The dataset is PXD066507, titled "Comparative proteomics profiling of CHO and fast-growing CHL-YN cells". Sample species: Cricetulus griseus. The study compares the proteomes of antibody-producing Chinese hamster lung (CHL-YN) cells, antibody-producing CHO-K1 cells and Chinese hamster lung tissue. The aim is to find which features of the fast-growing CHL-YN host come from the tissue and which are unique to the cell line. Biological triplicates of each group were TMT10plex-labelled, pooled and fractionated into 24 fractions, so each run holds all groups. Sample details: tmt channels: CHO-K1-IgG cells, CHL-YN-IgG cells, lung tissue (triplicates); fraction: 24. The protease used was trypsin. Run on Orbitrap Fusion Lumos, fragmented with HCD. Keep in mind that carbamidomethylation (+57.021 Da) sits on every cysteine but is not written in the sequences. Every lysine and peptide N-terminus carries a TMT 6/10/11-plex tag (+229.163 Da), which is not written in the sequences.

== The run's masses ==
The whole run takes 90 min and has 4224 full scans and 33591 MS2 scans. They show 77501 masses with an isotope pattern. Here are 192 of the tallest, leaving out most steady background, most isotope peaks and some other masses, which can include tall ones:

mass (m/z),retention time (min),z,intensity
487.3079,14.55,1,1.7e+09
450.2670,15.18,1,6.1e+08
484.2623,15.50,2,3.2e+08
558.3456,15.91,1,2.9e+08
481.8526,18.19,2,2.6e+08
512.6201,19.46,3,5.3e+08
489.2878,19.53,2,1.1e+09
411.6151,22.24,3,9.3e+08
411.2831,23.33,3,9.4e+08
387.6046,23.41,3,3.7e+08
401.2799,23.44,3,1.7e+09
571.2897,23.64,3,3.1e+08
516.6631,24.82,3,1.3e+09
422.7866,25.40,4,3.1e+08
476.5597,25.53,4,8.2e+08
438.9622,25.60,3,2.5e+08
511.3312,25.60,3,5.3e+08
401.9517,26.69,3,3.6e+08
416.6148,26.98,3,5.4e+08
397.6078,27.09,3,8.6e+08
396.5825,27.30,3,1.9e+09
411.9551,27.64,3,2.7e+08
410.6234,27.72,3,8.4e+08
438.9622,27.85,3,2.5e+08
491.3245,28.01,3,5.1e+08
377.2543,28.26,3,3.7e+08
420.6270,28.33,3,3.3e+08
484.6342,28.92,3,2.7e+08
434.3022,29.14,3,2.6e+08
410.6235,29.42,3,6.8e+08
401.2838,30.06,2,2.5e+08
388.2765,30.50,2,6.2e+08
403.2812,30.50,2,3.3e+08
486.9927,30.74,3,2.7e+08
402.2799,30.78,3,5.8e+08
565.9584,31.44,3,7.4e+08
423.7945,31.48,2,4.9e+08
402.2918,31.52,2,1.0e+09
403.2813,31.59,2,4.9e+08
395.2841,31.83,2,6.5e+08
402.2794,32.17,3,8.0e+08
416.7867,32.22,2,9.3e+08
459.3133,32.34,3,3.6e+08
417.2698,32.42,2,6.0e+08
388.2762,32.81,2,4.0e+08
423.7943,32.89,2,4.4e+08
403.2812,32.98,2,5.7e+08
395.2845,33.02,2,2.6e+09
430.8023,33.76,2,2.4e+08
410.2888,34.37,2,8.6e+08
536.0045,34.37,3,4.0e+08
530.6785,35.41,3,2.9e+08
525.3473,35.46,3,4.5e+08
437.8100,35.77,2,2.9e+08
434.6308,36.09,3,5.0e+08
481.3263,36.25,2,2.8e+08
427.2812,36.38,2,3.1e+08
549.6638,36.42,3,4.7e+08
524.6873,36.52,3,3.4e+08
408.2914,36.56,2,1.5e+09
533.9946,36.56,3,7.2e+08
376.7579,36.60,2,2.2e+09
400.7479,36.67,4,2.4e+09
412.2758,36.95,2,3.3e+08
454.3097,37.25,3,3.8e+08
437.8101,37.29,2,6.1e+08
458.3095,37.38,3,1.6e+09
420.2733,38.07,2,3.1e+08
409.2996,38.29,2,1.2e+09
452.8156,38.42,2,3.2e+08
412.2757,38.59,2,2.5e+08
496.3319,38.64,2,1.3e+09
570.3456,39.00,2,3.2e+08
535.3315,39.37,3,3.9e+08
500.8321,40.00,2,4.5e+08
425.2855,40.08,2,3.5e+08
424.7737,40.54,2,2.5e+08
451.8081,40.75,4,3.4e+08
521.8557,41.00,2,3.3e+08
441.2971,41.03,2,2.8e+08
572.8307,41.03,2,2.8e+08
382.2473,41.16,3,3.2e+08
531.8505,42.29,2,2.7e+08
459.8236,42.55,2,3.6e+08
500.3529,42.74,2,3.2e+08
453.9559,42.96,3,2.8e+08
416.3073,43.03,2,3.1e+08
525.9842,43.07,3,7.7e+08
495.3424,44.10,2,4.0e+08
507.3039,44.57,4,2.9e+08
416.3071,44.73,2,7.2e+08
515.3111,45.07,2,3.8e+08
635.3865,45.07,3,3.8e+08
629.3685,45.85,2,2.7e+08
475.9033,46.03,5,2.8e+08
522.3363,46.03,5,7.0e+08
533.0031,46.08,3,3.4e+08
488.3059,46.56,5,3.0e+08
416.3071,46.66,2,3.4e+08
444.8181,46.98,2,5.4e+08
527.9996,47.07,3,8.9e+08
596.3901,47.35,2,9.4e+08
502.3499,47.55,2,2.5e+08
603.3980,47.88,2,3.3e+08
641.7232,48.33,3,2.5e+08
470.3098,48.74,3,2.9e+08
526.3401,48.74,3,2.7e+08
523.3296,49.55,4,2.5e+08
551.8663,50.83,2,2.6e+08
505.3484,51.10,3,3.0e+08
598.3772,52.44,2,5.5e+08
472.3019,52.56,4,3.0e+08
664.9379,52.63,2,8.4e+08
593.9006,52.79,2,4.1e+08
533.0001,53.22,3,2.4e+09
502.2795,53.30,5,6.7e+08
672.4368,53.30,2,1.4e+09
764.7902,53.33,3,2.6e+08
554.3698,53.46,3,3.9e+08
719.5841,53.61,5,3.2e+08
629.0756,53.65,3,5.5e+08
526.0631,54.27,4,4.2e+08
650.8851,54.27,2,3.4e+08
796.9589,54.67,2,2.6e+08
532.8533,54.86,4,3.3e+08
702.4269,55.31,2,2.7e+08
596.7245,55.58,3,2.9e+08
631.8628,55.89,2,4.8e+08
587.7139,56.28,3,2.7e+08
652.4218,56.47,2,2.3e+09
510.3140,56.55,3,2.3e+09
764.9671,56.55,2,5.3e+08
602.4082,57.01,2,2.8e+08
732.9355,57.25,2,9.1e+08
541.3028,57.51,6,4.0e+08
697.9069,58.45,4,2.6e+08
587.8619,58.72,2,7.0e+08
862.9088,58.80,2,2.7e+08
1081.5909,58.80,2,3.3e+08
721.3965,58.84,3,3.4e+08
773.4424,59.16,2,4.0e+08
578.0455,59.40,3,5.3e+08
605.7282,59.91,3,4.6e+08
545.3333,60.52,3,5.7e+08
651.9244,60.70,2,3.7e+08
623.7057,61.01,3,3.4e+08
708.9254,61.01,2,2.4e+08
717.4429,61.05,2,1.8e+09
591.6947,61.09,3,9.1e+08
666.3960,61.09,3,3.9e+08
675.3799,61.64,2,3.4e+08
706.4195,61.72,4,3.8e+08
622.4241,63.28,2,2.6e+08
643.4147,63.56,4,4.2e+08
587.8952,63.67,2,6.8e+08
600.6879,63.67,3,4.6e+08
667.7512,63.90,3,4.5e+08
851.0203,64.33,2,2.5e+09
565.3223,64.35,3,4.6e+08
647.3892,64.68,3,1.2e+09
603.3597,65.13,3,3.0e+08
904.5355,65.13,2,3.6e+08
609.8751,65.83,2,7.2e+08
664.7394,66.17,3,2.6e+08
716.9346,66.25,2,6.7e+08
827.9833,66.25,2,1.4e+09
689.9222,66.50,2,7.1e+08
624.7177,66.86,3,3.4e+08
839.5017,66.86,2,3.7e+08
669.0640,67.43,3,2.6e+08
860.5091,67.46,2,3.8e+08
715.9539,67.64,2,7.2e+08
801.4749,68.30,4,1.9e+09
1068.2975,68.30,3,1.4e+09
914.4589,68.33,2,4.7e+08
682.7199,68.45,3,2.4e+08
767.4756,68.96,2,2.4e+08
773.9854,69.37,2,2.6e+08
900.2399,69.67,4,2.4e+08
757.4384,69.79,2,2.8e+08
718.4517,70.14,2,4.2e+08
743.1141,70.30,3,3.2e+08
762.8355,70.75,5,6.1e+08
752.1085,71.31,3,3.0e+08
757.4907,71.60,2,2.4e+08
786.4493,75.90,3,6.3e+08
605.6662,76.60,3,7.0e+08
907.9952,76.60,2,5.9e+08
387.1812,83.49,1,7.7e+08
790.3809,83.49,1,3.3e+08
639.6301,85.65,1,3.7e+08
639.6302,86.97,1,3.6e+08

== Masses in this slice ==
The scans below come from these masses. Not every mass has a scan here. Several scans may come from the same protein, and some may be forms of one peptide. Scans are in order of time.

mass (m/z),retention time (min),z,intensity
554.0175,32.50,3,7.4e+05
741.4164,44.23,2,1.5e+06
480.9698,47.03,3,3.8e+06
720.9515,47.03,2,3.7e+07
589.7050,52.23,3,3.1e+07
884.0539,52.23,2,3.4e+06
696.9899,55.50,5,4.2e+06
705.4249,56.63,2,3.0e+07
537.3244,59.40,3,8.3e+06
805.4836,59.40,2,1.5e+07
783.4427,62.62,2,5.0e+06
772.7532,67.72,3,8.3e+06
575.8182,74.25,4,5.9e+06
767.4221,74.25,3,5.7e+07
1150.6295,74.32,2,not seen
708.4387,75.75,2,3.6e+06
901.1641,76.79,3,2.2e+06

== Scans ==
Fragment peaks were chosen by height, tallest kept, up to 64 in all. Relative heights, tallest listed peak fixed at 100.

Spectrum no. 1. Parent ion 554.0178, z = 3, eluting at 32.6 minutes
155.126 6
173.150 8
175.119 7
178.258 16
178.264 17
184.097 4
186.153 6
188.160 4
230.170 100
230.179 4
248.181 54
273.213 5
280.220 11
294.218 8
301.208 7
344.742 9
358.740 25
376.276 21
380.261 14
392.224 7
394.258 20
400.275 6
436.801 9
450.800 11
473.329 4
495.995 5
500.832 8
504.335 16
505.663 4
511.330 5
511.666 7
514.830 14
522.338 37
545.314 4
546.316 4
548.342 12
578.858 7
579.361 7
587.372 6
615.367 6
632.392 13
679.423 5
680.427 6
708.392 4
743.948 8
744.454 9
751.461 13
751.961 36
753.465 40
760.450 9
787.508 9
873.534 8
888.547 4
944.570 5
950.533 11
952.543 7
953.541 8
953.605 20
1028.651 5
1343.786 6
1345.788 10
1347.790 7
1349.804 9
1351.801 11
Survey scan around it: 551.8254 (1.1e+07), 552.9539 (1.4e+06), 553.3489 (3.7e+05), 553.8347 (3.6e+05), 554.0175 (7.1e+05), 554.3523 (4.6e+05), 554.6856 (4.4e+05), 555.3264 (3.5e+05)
Top hit: KEALQQKQ 99%
Source protein: a variant or close relative of U6 snRNA-associated Sm-like protein LSm2 (H671_1g2778, A0A061IM03)
Ions assigned:
230.170 → cleaved tag
358.740 → b2^2+
394.258 → b3^2+
504.335 → y2
514.830 → b5^2+
632.392 → y3
548.342 → parent-NH3^3+
450.800 → b4^2+
760.450 → y4
787.508 → b3
294.218 → b1^2+
873.534 → y5
579.361 → b6^2+ M+1
578.858 → b6^2+
615.367 → y3-NH3
1028.651 → b5
944.570 → y6

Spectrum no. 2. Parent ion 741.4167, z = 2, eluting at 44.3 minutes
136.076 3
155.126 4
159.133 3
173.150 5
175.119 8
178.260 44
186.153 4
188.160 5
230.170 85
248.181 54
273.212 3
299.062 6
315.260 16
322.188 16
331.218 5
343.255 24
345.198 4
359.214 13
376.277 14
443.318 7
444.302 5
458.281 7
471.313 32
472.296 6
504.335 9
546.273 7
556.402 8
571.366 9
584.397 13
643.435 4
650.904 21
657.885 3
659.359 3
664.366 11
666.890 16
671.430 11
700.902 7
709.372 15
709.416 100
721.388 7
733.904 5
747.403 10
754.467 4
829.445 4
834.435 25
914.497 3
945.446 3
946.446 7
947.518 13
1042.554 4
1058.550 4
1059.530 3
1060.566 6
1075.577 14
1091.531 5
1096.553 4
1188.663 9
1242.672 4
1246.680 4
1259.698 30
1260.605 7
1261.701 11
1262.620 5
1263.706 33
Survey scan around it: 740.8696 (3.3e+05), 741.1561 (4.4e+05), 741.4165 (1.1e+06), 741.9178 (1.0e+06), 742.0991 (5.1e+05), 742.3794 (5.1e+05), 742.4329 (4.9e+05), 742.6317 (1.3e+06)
Top hit: LQISM[+15.9949]CQK 99%
Source protein: peptidylprolyl isomerase (H671_1g3255, A0A061II56)
Ions assigned:
709.416 → parent-CH4SO^2+
230.170 → cleaved tag
471.313 → b2
834.435 → y5-CH4SO
343.255 → b1
315.260 → a1
1075.577 → y7-CH4SO
376.277 → y1
947.518 → y6-CH4SO
584.397 → b3
671.430 → b4
664.366 → y3
747.403 → y4-CH4SO
504.335 → y2
556.402 → a3
443.318 → a2
754.467 → b5-CH4SO
1042.554 → b7-CH4SO
643.435 → a4
914.497 → b6-CH4SO

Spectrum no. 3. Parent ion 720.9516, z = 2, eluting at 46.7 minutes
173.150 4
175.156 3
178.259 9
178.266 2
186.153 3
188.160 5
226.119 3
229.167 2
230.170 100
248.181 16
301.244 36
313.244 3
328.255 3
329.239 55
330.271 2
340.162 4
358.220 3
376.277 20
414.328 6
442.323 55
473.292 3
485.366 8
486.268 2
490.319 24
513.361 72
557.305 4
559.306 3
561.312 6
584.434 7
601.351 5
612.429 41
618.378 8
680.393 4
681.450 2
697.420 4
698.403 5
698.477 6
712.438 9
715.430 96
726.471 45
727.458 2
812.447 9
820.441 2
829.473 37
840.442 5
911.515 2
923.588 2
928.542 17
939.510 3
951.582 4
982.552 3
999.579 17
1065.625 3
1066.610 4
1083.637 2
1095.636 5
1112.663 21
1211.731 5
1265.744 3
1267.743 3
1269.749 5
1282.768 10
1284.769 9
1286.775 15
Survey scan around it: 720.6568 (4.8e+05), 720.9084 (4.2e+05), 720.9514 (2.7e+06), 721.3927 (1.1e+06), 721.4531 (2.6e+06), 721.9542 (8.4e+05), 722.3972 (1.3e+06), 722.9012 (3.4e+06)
Top hit: VLAVNPQNK 99%
Source protein: peptidylprolyl isomerase (H671_1g3255, A0A061II56)
Ions assigned:
230.170 → cleaved tag
715.430 → y4
513.361 → b3
442.323 → b2
329.239 → b1
726.471 → b5
612.429 → b4
829.473 → y5
301.244 → a1
490.319 → y2
1112.663 → y8
376.277 → y1
999.579 → y7
928.542 → y6
712.438 → parent-NH3^2+
812.447 → y5-NH3
618.378 → y3
485.366 → a3
584.434 → a4
414.328 → a2
698.477 → a5
698.403 → y4-NH3
601.351 → y3-NH3
1095.636 → y8-NH3
697.420 → y4-H2O
951.582 → b7
340.162 → internal NPQ
473.292 → y2-NH3
226.119 → internal PQ
358.220 → y4^2+
982.552 → y7-NH3
1065.625 → b8
911.515 → y6-NH3
923.588 → a7

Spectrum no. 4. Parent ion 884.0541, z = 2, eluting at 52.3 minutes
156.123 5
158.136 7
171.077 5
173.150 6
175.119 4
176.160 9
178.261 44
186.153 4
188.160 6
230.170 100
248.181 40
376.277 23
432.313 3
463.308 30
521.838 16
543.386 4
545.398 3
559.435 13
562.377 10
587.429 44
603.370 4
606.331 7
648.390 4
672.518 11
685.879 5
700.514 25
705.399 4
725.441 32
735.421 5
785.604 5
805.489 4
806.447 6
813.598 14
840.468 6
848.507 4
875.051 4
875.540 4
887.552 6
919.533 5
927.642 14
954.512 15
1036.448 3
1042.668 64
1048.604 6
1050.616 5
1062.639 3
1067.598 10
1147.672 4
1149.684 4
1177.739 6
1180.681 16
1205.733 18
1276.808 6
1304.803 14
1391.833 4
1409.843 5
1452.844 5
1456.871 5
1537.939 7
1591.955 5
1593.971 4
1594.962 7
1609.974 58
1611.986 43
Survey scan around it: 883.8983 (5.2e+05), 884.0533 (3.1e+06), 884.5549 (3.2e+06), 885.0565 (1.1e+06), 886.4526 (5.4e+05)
Top hit: KLINDYVSK 99%
Source protein: Serine protease inhibitor A3N (LOC100763955, A0A3L7HN55)
Ions assigned:
230.170 → cleaved tag
1042.668 → b5
587.429 → b1
725.441 → y4
463.308 → y2
700.514 → b2
376.277 → y1
1205.733 → b6
521.838 → b5^2+
1180.681 → y8
954.512 → y6
813.598 → b3
1304.803 → b7
927.642 → b4
559.435 → a1
672.518 → a2
562.377 → y3
1067.598 → y7
1177.739 → a6
840.468 → y5
1276.808 → a7
785.604 → a3
1391.833 → b8
875.540 → parent-NH3^2+
875.051 → parent-H2O^2+
603.370 → b6^2+

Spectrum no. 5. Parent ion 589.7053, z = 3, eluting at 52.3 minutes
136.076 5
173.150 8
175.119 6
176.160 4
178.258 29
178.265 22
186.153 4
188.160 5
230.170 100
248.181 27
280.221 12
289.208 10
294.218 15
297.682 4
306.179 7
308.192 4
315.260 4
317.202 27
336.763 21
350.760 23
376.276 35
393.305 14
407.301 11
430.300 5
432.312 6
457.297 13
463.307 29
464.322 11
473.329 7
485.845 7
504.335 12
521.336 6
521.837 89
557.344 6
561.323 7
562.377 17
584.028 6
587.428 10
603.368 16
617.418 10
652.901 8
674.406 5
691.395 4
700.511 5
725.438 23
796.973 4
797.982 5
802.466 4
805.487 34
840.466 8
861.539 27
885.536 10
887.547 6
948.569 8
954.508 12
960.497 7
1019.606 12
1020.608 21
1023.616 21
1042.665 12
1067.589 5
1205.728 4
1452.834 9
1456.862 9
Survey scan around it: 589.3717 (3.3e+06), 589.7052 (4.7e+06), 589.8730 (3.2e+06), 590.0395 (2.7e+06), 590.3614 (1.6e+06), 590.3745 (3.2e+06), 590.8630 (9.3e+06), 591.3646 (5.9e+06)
Same neutral mass as scan 4, at another charge and at about the same time. Recurring here: scan 4's b6^2+, y1, y2, y3, y4, y5, y6 and y7.
Top hit: KLINDYVSK 99%
Source protein: Serine protease inhibitor A3N (LOC100763955, A0A3L7HN55)
Ions assigned:
230.170 → cleaved tag
521.837 → b5^2+
376.276 → y1
463.307 → y2
350.760 → b2^2+
725.438 → y4
562.377 → y3
603.368 → b6^2+
294.218 → b1^2+
954.508 → y6
1042.665 → b5
407.301 → b3^2+
464.322 → b4^2+
587.428 → b1
652.901 → b7^2+
840.466 → y5
584.028 → parent-NH3^3+
700.511 → b2
1067.589 → y7
136.076 → Imm-Y
1205.728 → b6

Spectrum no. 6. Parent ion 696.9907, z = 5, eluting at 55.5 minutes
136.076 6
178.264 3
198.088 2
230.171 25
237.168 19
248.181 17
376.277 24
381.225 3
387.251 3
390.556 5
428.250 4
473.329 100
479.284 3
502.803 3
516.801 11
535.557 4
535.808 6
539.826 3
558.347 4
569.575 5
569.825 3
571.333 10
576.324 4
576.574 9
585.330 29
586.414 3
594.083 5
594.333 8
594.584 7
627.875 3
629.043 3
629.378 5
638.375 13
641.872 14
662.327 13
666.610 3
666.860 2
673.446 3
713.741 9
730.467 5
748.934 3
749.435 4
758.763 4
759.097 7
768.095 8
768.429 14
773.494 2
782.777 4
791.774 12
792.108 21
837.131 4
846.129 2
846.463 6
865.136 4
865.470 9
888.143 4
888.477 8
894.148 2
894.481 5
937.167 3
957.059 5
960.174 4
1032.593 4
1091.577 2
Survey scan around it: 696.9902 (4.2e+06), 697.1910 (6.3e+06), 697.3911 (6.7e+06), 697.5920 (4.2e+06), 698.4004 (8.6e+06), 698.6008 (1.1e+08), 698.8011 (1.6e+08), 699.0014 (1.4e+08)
Top hit: KGEVCHLLCKPEYAYGSAGSLPK 99%
Source protein: peptidylprolyl isomerase (H671_1g3255, A0A061II56)
Ions assigned:
473.329 → y2
585.330 → b6^2+
230.171 → cleaved tag
376.277 → y1
792.108 → b14^3+ M+1
237.168 → y2^2+
768.429 → b13^3+ M+1
641.872 → b7^2+
638.375 → b10^3+
791.774 → b14^3+
516.801 → b5^2+
865.470 → b16^3+ M+1
713.741 → b12^3+
768.095 → b13^3+
136.076 → Imm-Y
846.463 → b15^3+ M+1
894.481 → b17^3+ M+1
957.059 → b10^2+
390.556 → b6^3+
730.467 → y5
1032.593 → b5
576.324 → b6-H2O^2+
428.250 → b7^3+
865.136 → b16^3+
586.414 → y3
387.251 → b3^2+
673.446 → y4
894.148 → b17^3+
846.129 → b15^3+
773.494 → b3

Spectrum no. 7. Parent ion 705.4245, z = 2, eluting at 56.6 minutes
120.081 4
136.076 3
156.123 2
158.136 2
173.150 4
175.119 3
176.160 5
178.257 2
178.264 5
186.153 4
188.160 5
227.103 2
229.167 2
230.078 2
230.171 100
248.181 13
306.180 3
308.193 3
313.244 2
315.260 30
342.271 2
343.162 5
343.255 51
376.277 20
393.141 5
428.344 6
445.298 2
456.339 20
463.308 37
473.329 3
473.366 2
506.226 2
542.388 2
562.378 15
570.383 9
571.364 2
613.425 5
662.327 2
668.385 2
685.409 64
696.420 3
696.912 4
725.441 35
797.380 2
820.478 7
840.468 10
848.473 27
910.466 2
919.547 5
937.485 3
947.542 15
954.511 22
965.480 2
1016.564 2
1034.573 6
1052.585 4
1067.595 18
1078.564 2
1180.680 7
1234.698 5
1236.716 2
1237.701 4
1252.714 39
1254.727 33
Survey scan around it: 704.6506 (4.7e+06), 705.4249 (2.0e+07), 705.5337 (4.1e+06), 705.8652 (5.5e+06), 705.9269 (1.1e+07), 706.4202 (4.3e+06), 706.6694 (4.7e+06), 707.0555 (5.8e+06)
Relative to scan 4, the neutral mass is about 357.26 Da lighter. Recurring here: scan 4's y1, y2, y3, y4, y5, y6 and y7. Moved by the same mass: scan 4's b2 to 343.255 (b1 here), b3 to 456.339 (b2 here), b4 to 570.383 (b3 here), b5 to 685.409 (b4 here), b6 to 848.473 (b5 here).
Top hit: LINDYVSK 99%
Source protein: Serine protease inhibitor A3N (LOC100763955, A0A3L7HN55)
Ions assigned:
230.171 → cleaved tag
685.409 → b4
343.255 → b1
463.308 → y2
725.441 → y4
315.260 → a1
848.473 → b5
954.511 → y6
376.277 → y1
456.339 → b2
1067.595 → y7
562.378 → y3
947.542 → b6
840.468 → y5
570.383 → b3
820.478 → a5
428.344 → a2
1034.573 → b7
919.547 → a6
393.141 → internal NDY
343.162 → internal IND
696.912 → parent-NH3^2+
136.076 → Imm-Y
937.485 → y6-NH3
696.420 → parent-H2O^2+
542.388 → a3
230.078 → internal ND
668.385 → b4-NH3
506.226 → internal INDY
1016.564 → b7-H2O
445.298 → y2-H2O

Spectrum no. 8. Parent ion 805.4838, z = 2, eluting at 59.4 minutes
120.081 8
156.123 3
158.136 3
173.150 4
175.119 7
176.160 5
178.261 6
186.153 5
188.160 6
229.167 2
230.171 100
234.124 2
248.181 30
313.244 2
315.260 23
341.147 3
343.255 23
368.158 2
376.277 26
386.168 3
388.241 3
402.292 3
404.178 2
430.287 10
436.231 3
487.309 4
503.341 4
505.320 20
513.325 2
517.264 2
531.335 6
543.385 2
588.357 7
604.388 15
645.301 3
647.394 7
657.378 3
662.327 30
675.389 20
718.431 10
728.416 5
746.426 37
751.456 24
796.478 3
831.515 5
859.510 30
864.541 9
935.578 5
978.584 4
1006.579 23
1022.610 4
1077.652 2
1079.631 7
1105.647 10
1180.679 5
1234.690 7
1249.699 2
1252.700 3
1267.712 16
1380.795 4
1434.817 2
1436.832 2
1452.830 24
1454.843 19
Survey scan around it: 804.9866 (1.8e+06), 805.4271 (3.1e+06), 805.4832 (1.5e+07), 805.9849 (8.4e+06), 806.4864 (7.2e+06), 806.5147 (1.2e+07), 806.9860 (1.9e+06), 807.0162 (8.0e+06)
Top hit: ISTGSAIFVEK 99%
Source protein: Serine protease inhibitor A3N (LOC100763955, A0A3L7HN55)
Ions assigned:
230.171 → cleaved tag
746.426 → b6
859.510 → b7
376.277 → y1
751.456 → y4
343.255 → b1
315.260 → a1
1006.579 → b8
675.389 → b5
505.320 → y2
1267.712 → y10
604.388 → y3
430.287 → b2
718.431 → a6
1105.647 → b9
864.541 → y5
120.081 → Imm-F
647.394 → a5
1234.690 → b10
588.357 → b4
1079.631 → y8
531.335 → b3
1180.679 → y9
728.416 → b6-H2O
831.515 → a7
935.578 → y6
978.584 → a8
503.341 → a3
1022.610 → y7
487.309 → y2-H2O
796.478 → parent-H2O^2+
657.378 → b5-H2O
402.292 → a2
1077.652 → a9
1249.699 → y10-H2O
513.325 → b3-H2O

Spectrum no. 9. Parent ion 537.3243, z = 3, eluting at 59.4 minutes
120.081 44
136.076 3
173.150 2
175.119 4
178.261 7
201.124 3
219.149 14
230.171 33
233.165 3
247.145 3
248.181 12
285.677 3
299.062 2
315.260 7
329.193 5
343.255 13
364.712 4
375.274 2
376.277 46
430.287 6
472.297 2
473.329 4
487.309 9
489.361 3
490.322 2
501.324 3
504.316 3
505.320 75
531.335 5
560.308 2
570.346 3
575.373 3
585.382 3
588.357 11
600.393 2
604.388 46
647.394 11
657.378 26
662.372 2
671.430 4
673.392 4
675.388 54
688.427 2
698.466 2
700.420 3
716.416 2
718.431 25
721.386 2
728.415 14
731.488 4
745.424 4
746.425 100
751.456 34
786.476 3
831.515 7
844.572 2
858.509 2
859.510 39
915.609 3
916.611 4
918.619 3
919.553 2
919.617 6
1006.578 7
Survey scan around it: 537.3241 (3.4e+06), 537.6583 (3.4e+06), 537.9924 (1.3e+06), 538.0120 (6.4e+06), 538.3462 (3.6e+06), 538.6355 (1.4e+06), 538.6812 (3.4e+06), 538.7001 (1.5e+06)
Same neutral mass as scan 8, in a different charge state and at about the same time. The peaks in common include that scan's b5, b6, b7, b8, y1, y2, y3 and y4.
Top hit: ISTGSAIFVEK 99%
Source protein: Serine protease inhibitor A3N (LOC100763955, A0A3L7HN55)
Ions assigned:
746.425 → b6
505.320 → y2
675.388 → b5
604.388 → y3
376.277 → y1
120.081 → Imm-F
859.510 → b7
751.456 → y4
230.171 → cleaved tag
657.378 → b5-H2O
718.431 → a6
219.149 → internal FV-CO
728.415 → b6-H2O
343.255 → b1
588.357 → b4
647.394 → a5
487.309 → y2-H2O
831.515 → a7
315.260 → a1
1006.578 → b8
430.287 → b2
531.335 → b3
570.346 → b4-H2O
247.145 → internal FV

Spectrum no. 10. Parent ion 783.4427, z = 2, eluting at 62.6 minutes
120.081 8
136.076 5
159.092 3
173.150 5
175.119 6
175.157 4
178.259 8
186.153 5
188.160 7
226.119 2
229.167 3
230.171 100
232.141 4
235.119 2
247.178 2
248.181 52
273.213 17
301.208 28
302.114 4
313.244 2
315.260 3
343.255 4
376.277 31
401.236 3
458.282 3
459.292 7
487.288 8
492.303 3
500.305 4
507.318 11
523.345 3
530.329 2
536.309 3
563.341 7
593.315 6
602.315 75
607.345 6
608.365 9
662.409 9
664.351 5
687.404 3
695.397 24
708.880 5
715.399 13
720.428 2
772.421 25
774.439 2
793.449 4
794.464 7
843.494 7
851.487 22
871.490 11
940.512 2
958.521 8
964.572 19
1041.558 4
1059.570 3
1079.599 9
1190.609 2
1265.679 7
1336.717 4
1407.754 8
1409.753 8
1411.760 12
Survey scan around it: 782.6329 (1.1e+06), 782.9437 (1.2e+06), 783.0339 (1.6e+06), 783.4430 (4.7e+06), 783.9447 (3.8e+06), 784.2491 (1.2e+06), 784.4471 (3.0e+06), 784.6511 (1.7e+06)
Top hit: AWDIGVSTMK 99%
Source protein: peptidylprolyl isomerase (H671_1g3255, A0A061II56)
Ions assigned:
230.171 → cleaved tag
602.315 → b3
376.277 → y1
301.208 → b1
772.421 → b5
695.397 → y4
851.487 → y6
964.572 → y7
273.213 → a1
715.399 → b4
871.490 → b6
507.318 → y2
1079.599 → y8
608.365 → y3
487.288 → b2
958.521 → b7
843.494 → a6
459.292 → a2
794.464 → y5
1265.679 → y9
1041.558 → b8-H2O
302.114 → internal WD
1059.570 → b8
687.404 → a4
159.092 → Imm-W
774.439 → parent-H2O^2+
940.512 → b7-H2O
1190.609 → b9

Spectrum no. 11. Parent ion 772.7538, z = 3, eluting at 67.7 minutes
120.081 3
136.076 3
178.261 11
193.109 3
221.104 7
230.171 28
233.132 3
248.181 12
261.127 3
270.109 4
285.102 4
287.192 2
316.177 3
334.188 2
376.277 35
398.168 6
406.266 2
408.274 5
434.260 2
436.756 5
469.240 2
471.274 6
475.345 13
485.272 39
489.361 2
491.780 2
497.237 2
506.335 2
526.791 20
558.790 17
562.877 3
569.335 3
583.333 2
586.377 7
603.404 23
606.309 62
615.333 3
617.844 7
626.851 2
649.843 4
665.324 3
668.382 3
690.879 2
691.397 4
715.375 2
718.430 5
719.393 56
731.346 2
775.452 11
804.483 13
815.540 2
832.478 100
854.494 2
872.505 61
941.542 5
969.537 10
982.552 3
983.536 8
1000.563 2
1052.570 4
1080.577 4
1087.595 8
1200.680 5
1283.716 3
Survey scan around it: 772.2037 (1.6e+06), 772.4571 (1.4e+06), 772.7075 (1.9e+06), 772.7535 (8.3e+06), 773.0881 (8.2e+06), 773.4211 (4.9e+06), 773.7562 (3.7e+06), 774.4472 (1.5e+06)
Top hit: GFGDLLHM[+15.9949]LSQPGDQVK 99%
Source protein: Serine protease inhibitor A3N (LOC100763955, A0A3L7HN55)
Ions assigned:
832.478 → b6
606.309 → b4
872.505 → y6
719.393 → b5
485.272 → b7^2+
376.277 → y1
230.171 → cleaved tag
603.404 → y3
558.790 → b8^2+
804.483 → a6
475.345 → y2
775.452 → y5
969.537 → b7
983.536 → y7-NH3
1087.595 → y8
586.377 → y3-NH3
398.168 → internal QPGD
1200.680 → y9
941.542 → a7
718.430 → y4
436.756 → y6^2+
285.102 → internal HM[+15.9949]
691.397 → a5
270.109 → internal PGD
1052.570 → b8-CH4SO
649.843 → b10-H2O^2+
120.081 → Imm-F
233.132 → internal M[+15.9949]L-CO
982.552 → y7-H2O
1283.716 → y10-CH4SO
615.333 → b9^2+
261.127 → internal M[+15.9949]L
406.266 → a2
287.192 → b1
491.780 → y7-H2O^2+
434.260 → b2
1000.563 → y7
497.237 → internal PGDQV
854.494 → y6-H2O

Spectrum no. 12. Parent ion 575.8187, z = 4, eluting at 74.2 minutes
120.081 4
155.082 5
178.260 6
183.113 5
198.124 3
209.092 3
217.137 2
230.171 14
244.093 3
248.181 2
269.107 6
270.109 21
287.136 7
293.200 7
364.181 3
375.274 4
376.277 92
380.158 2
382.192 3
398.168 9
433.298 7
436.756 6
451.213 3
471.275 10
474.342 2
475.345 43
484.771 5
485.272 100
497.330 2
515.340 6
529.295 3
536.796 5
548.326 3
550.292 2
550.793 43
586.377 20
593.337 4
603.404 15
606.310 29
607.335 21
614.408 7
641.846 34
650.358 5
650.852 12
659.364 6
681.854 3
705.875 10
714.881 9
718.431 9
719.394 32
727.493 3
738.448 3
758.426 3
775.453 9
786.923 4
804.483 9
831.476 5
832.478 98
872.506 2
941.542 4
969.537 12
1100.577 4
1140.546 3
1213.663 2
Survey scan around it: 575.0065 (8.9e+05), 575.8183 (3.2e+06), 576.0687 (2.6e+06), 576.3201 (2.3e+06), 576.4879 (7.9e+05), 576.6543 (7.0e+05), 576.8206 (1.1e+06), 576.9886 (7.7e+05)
Relative to scan 11, this peptide measures about 15.99 Da lighter. The peaks in common include that scan's b7^2+, y1, y2, y3, y4, y5, y6 and y6^2+. Moved by the same mass, divided by the ion's charge: that scan's b8^2+ to 550.793, b9^2+ to 607.335.
Top hit: GFGDLLHMLSQPGDQVK 99%
Source protein: Serine protease inhibitor A3N (LOC100763955, A0A3L7HN55)
Ions assigned:
485.272 → b7^2+
832.478 → b6
376.277 → y1
475.345 → y2
550.793 → b8^2+
641.846 → b10-H2O^2+
719.394 → b5
606.310 → b4
270.109 → internal PGD
607.335 → b9^2+
586.377 → y3-NH3
603.404 → y3
230.171 → cleaved tag
969.537 → b7
650.852 → b10^2+
705.875 → b11-H2O^2+
775.453 → y5
718.431 → y4
804.483 → a6
398.168 → internal QPGD
714.881 → b11^2+
436.756 → y6^2+
269.107 → internal HM
155.082 → internal PG
120.081 → Imm-F
1100.577 → b8
941.542 → a7
244.093 → internal DQ
758.426 → y5-NH3
382.192 → internal LHM
872.506 → y6
1213.663 → b9

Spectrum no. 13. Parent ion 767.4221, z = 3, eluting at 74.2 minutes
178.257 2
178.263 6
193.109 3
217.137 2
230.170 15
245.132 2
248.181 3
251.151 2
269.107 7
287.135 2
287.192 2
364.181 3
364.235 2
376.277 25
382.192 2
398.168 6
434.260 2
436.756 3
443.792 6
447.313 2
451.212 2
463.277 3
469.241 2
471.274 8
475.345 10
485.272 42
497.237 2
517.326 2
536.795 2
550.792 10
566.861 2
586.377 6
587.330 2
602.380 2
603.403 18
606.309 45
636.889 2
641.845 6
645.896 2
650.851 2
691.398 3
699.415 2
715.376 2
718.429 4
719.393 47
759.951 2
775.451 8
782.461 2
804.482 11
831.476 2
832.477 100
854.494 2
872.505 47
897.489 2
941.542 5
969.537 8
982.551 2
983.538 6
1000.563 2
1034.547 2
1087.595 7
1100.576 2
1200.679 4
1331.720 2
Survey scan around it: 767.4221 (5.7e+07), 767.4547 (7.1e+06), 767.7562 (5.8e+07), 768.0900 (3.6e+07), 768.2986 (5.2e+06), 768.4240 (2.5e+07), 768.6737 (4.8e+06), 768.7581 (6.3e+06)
The same neutral mass as scan 12, at another charge and at about the same time. Shared peaks include scan 12's b10^2+, y1, y2, y3, y4, y5, y6 and y6^2+.
Top hit: GFGDLLHMLSQPGDQVK 99%
Source protein: Serine protease inhibitor A3N (LOC100763955, A0A3L7HN55)
Ions assigned:
832.477 → b6
872.505 → y6
719.393 → b5
606.309 → b4
485.272 → b7^2+
376.277 → y1
603.403 → y3
230.170 → cleaved tag
804.482 → a6
550.792 → b8^2+
475.345 → y2
775.451 → y5
969.537 → b7
1087.595 → y8
269.107 → internal HM
641.845 → b10-H2O^2+
586.377 → y3-NH3
983.538 → y7-NH3
398.168 → internal QPGD
941.542 → a7
718.429 → y4
1200.679 → y9
691.398 → a5
436.756 → y6^2+
382.192 → internal LHM
1100.576 → b8
497.237 → internal PGDQV
245.132 → internal ML
854.494 → y6-H2O
217.137 → internal ML-CO
364.235 → internal LLH
982.551 → y7-H2O
251.151 → internal LH
1331.720 → y10
434.260 → b2
1000.563 → y7
287.192 → b1
650.851 → b10^2+

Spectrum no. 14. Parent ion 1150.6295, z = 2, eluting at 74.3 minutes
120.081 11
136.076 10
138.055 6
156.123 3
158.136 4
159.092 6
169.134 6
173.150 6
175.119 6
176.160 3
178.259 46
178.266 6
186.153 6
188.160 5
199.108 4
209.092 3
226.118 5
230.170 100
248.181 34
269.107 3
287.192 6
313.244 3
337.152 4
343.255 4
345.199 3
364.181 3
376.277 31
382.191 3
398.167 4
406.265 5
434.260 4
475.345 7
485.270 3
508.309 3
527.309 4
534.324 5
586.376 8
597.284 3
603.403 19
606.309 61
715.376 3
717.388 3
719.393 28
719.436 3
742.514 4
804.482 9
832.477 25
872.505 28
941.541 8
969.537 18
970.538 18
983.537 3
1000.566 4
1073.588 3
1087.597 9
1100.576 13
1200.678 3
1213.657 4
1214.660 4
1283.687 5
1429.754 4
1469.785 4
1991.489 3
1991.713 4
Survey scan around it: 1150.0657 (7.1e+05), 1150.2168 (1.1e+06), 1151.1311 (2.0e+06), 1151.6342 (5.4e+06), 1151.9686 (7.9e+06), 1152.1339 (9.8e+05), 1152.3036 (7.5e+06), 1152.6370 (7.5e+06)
The same neutral mass as scan 13, in a different charge state and at about the same time. The peaks in common include that scan's b8, y1, y2, y3, y6, y7, y8 and y9.
Top hit: GFGDLLHMLSQPGDQVK 99%
Source protein: Serine protease inhibitor A3N (LOC100763955, A0A3L7HN55)
Ions assigned:
230.170 → cleaved tag
606.309 → b4
376.277 → y1
872.505 → y6
719.393 → b5
832.477 → b6
603.403 → y3
970.538 → b7 M+1
969.537 → b7
1100.576 → b8
120.081 → Imm-F
1087.597 → y8
804.482 → a6
941.541 → a7
586.376 → y3-NH3
475.345 → y2
287.192 → b1
226.118 → internal QP
406.265 → a2
1214.660 → b9 M+1
398.167 → internal QPGD
434.260 → b2
1213.657 → b9
1000.566 → y7
1200.678 → y9
382.191 → internal LHM
983.537 → y7-NH3
269.107 → internal HM

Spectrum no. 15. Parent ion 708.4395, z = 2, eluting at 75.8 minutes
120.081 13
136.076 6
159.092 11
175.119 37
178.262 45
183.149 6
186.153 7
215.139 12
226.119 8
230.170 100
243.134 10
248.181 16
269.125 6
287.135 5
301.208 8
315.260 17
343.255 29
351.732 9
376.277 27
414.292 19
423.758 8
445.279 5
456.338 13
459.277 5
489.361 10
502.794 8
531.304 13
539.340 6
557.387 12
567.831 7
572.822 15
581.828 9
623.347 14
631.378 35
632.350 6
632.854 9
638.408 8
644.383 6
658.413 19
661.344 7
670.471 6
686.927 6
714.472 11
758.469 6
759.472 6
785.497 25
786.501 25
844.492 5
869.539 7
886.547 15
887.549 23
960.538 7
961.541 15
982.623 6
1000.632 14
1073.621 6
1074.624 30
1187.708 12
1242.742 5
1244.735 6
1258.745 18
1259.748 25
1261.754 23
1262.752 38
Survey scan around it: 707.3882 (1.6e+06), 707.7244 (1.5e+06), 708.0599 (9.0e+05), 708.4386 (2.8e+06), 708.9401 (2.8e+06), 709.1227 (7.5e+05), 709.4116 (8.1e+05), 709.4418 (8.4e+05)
Top hit: LLTLDTLLER 99%
Source protein: tRNA (32-2'-O)-methyltransferase regulator THADA (Thada, A0A9J7G4P3)
Ions assigned:
230.170 → cleaved tag
175.119 → y1
631.378 → y5
343.255 → b1
786.501 → b5 M+1
785.497 → b5
315.260 → a1
886.547 → b6
456.338 → b2
557.387 → b3
960.538 → y8
1073.621 → y9
670.471 → b4
287.135 → y2-NH3

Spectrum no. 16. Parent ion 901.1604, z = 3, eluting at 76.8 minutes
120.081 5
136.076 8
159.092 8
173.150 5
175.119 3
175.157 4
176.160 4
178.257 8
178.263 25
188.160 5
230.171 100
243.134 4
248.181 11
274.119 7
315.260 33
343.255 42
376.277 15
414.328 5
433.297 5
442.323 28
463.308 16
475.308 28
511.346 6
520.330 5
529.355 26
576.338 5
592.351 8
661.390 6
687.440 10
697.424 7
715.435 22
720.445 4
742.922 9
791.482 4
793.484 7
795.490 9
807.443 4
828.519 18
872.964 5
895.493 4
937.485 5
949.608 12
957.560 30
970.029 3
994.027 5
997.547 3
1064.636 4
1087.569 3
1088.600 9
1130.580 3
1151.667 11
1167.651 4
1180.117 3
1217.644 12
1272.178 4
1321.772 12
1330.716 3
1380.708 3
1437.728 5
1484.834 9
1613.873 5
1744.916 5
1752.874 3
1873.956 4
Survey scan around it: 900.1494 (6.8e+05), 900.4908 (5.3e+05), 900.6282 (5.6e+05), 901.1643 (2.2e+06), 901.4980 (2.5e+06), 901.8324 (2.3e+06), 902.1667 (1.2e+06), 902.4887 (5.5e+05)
Top hit: IVSWLEMEYGLSDKESK 99%
Source protein: peptidylprolyl isomerase (H671_1g3255, A0A061II56)
Ions assigned:
230.171 → cleaved tag
343.255 → b1
315.260 → a1
957.560 → b6
475.308 → y4^2+
442.323 → b2
529.355 → b3
715.435 → b4
828.519 → b5
463.308 → y2
376.277 → y1
949.608 → y4
1217.644 → b8
1321.772 → y8
1151.667 → y6
687.440 → a4
742.922 → y9^2+
1088.600 → b7
1484.834 → y9
592.351 → y3
159.092 → Imm-W
136.076 → Imm-Y
697.424 → b4-H2O
274.119 → internal SW
661.390 → y8^2+
511.346 → b3-H2O
576.338 → y6^2+
937.485 → y12^2+
1744.916 → y11
994.027 → y13^2+
414.328 → a2
872.964 → y11^2+
1437.728 → b10
1613.873 → y10
895.493 → parent-NH3^3+
1064.636 → y5
1873.956 → y12
243.134 → internal LE
807.443 → y10^2+
1180.117 → y16^2+
1380.708 → b9
1752.874 → b13
1130.580 → y15^2+

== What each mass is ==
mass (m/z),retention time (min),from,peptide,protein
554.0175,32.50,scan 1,KEALQQKQ,a variant or close relative of U6 snRNA-associated Sm-like protein LSm2 (A0A061IM03)
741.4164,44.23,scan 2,LQISM[+15.9949]CQK,peptidylprolyl isomerase (A0A061II56)
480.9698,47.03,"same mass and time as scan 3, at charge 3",VLAVNPQNK,peptidylprolyl isomerase (A0A061II56)
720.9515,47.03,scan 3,VLAVNPQNK,peptidylprolyl isomerase (A0A061II56)
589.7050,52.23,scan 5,KLINDYVSK,Serine protease inhibitor A3N (A0A3L7HN55)
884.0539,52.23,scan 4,KLINDYVSK,Serine protease inhibitor A3N (A0A3L7HN55)
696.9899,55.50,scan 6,KGEVCHLLCKPEYAYGSAGSLPK,peptidylprolyl isomerase (A0A061II56)
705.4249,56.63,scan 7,LINDYVSK,Serine protease inhibitor A3N (A0A3L7HN55)
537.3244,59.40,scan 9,ISTGSAIFVEK,Serine protease inhibitor A3N (A0A3L7HN55)
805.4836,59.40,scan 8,ISTGSAIFVEK,Serine protease inhibitor A3N (A0A3L7HN55)
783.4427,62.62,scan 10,AWDIGVSTMK,peptidylprolyl isomerase (A0A061II56)
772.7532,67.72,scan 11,GFGDLLHM[+15.9949]LSQPGDQVK,Serine protease inhibitor A3N (A0A3L7HN55)
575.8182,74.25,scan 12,GFGDLLHMLSQPGDQVK,Serine protease inhibitor A3N (A0A3L7HN55)
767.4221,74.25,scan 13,GFGDLLHMLSQPGDQVK,Serine protease inhibitor A3N (A0A3L7HN55)
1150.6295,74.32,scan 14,GFGDLLHMLSQPGDQVK,Serine protease inhibitor A3N (A0A3L7HN55)
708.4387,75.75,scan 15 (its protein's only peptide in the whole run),LLTLDTLLER,Thada (rests on one peptide)
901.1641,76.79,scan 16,IVSWLEMEYGLSDKESK,peptidylprolyl isomerase (A0A061II56)

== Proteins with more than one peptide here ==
- Scans 2, 3, 6, 10 and 16: 5 peptides of peptidylprolyl isomerase (H671_1g3255, A0A061II56). These scans cover residues 89-121, 319-335, 402-410 and 414-421 of its 1017 residues.
- Scans 4, 5, 7, 8, 9, 11, 12, 13 and 14: 4 peptides of Serine protease inhibitor A3N (LOC100763955, A0A3L7HN55). These scans cover residues 116-143 and 176-184 of its 420 residues.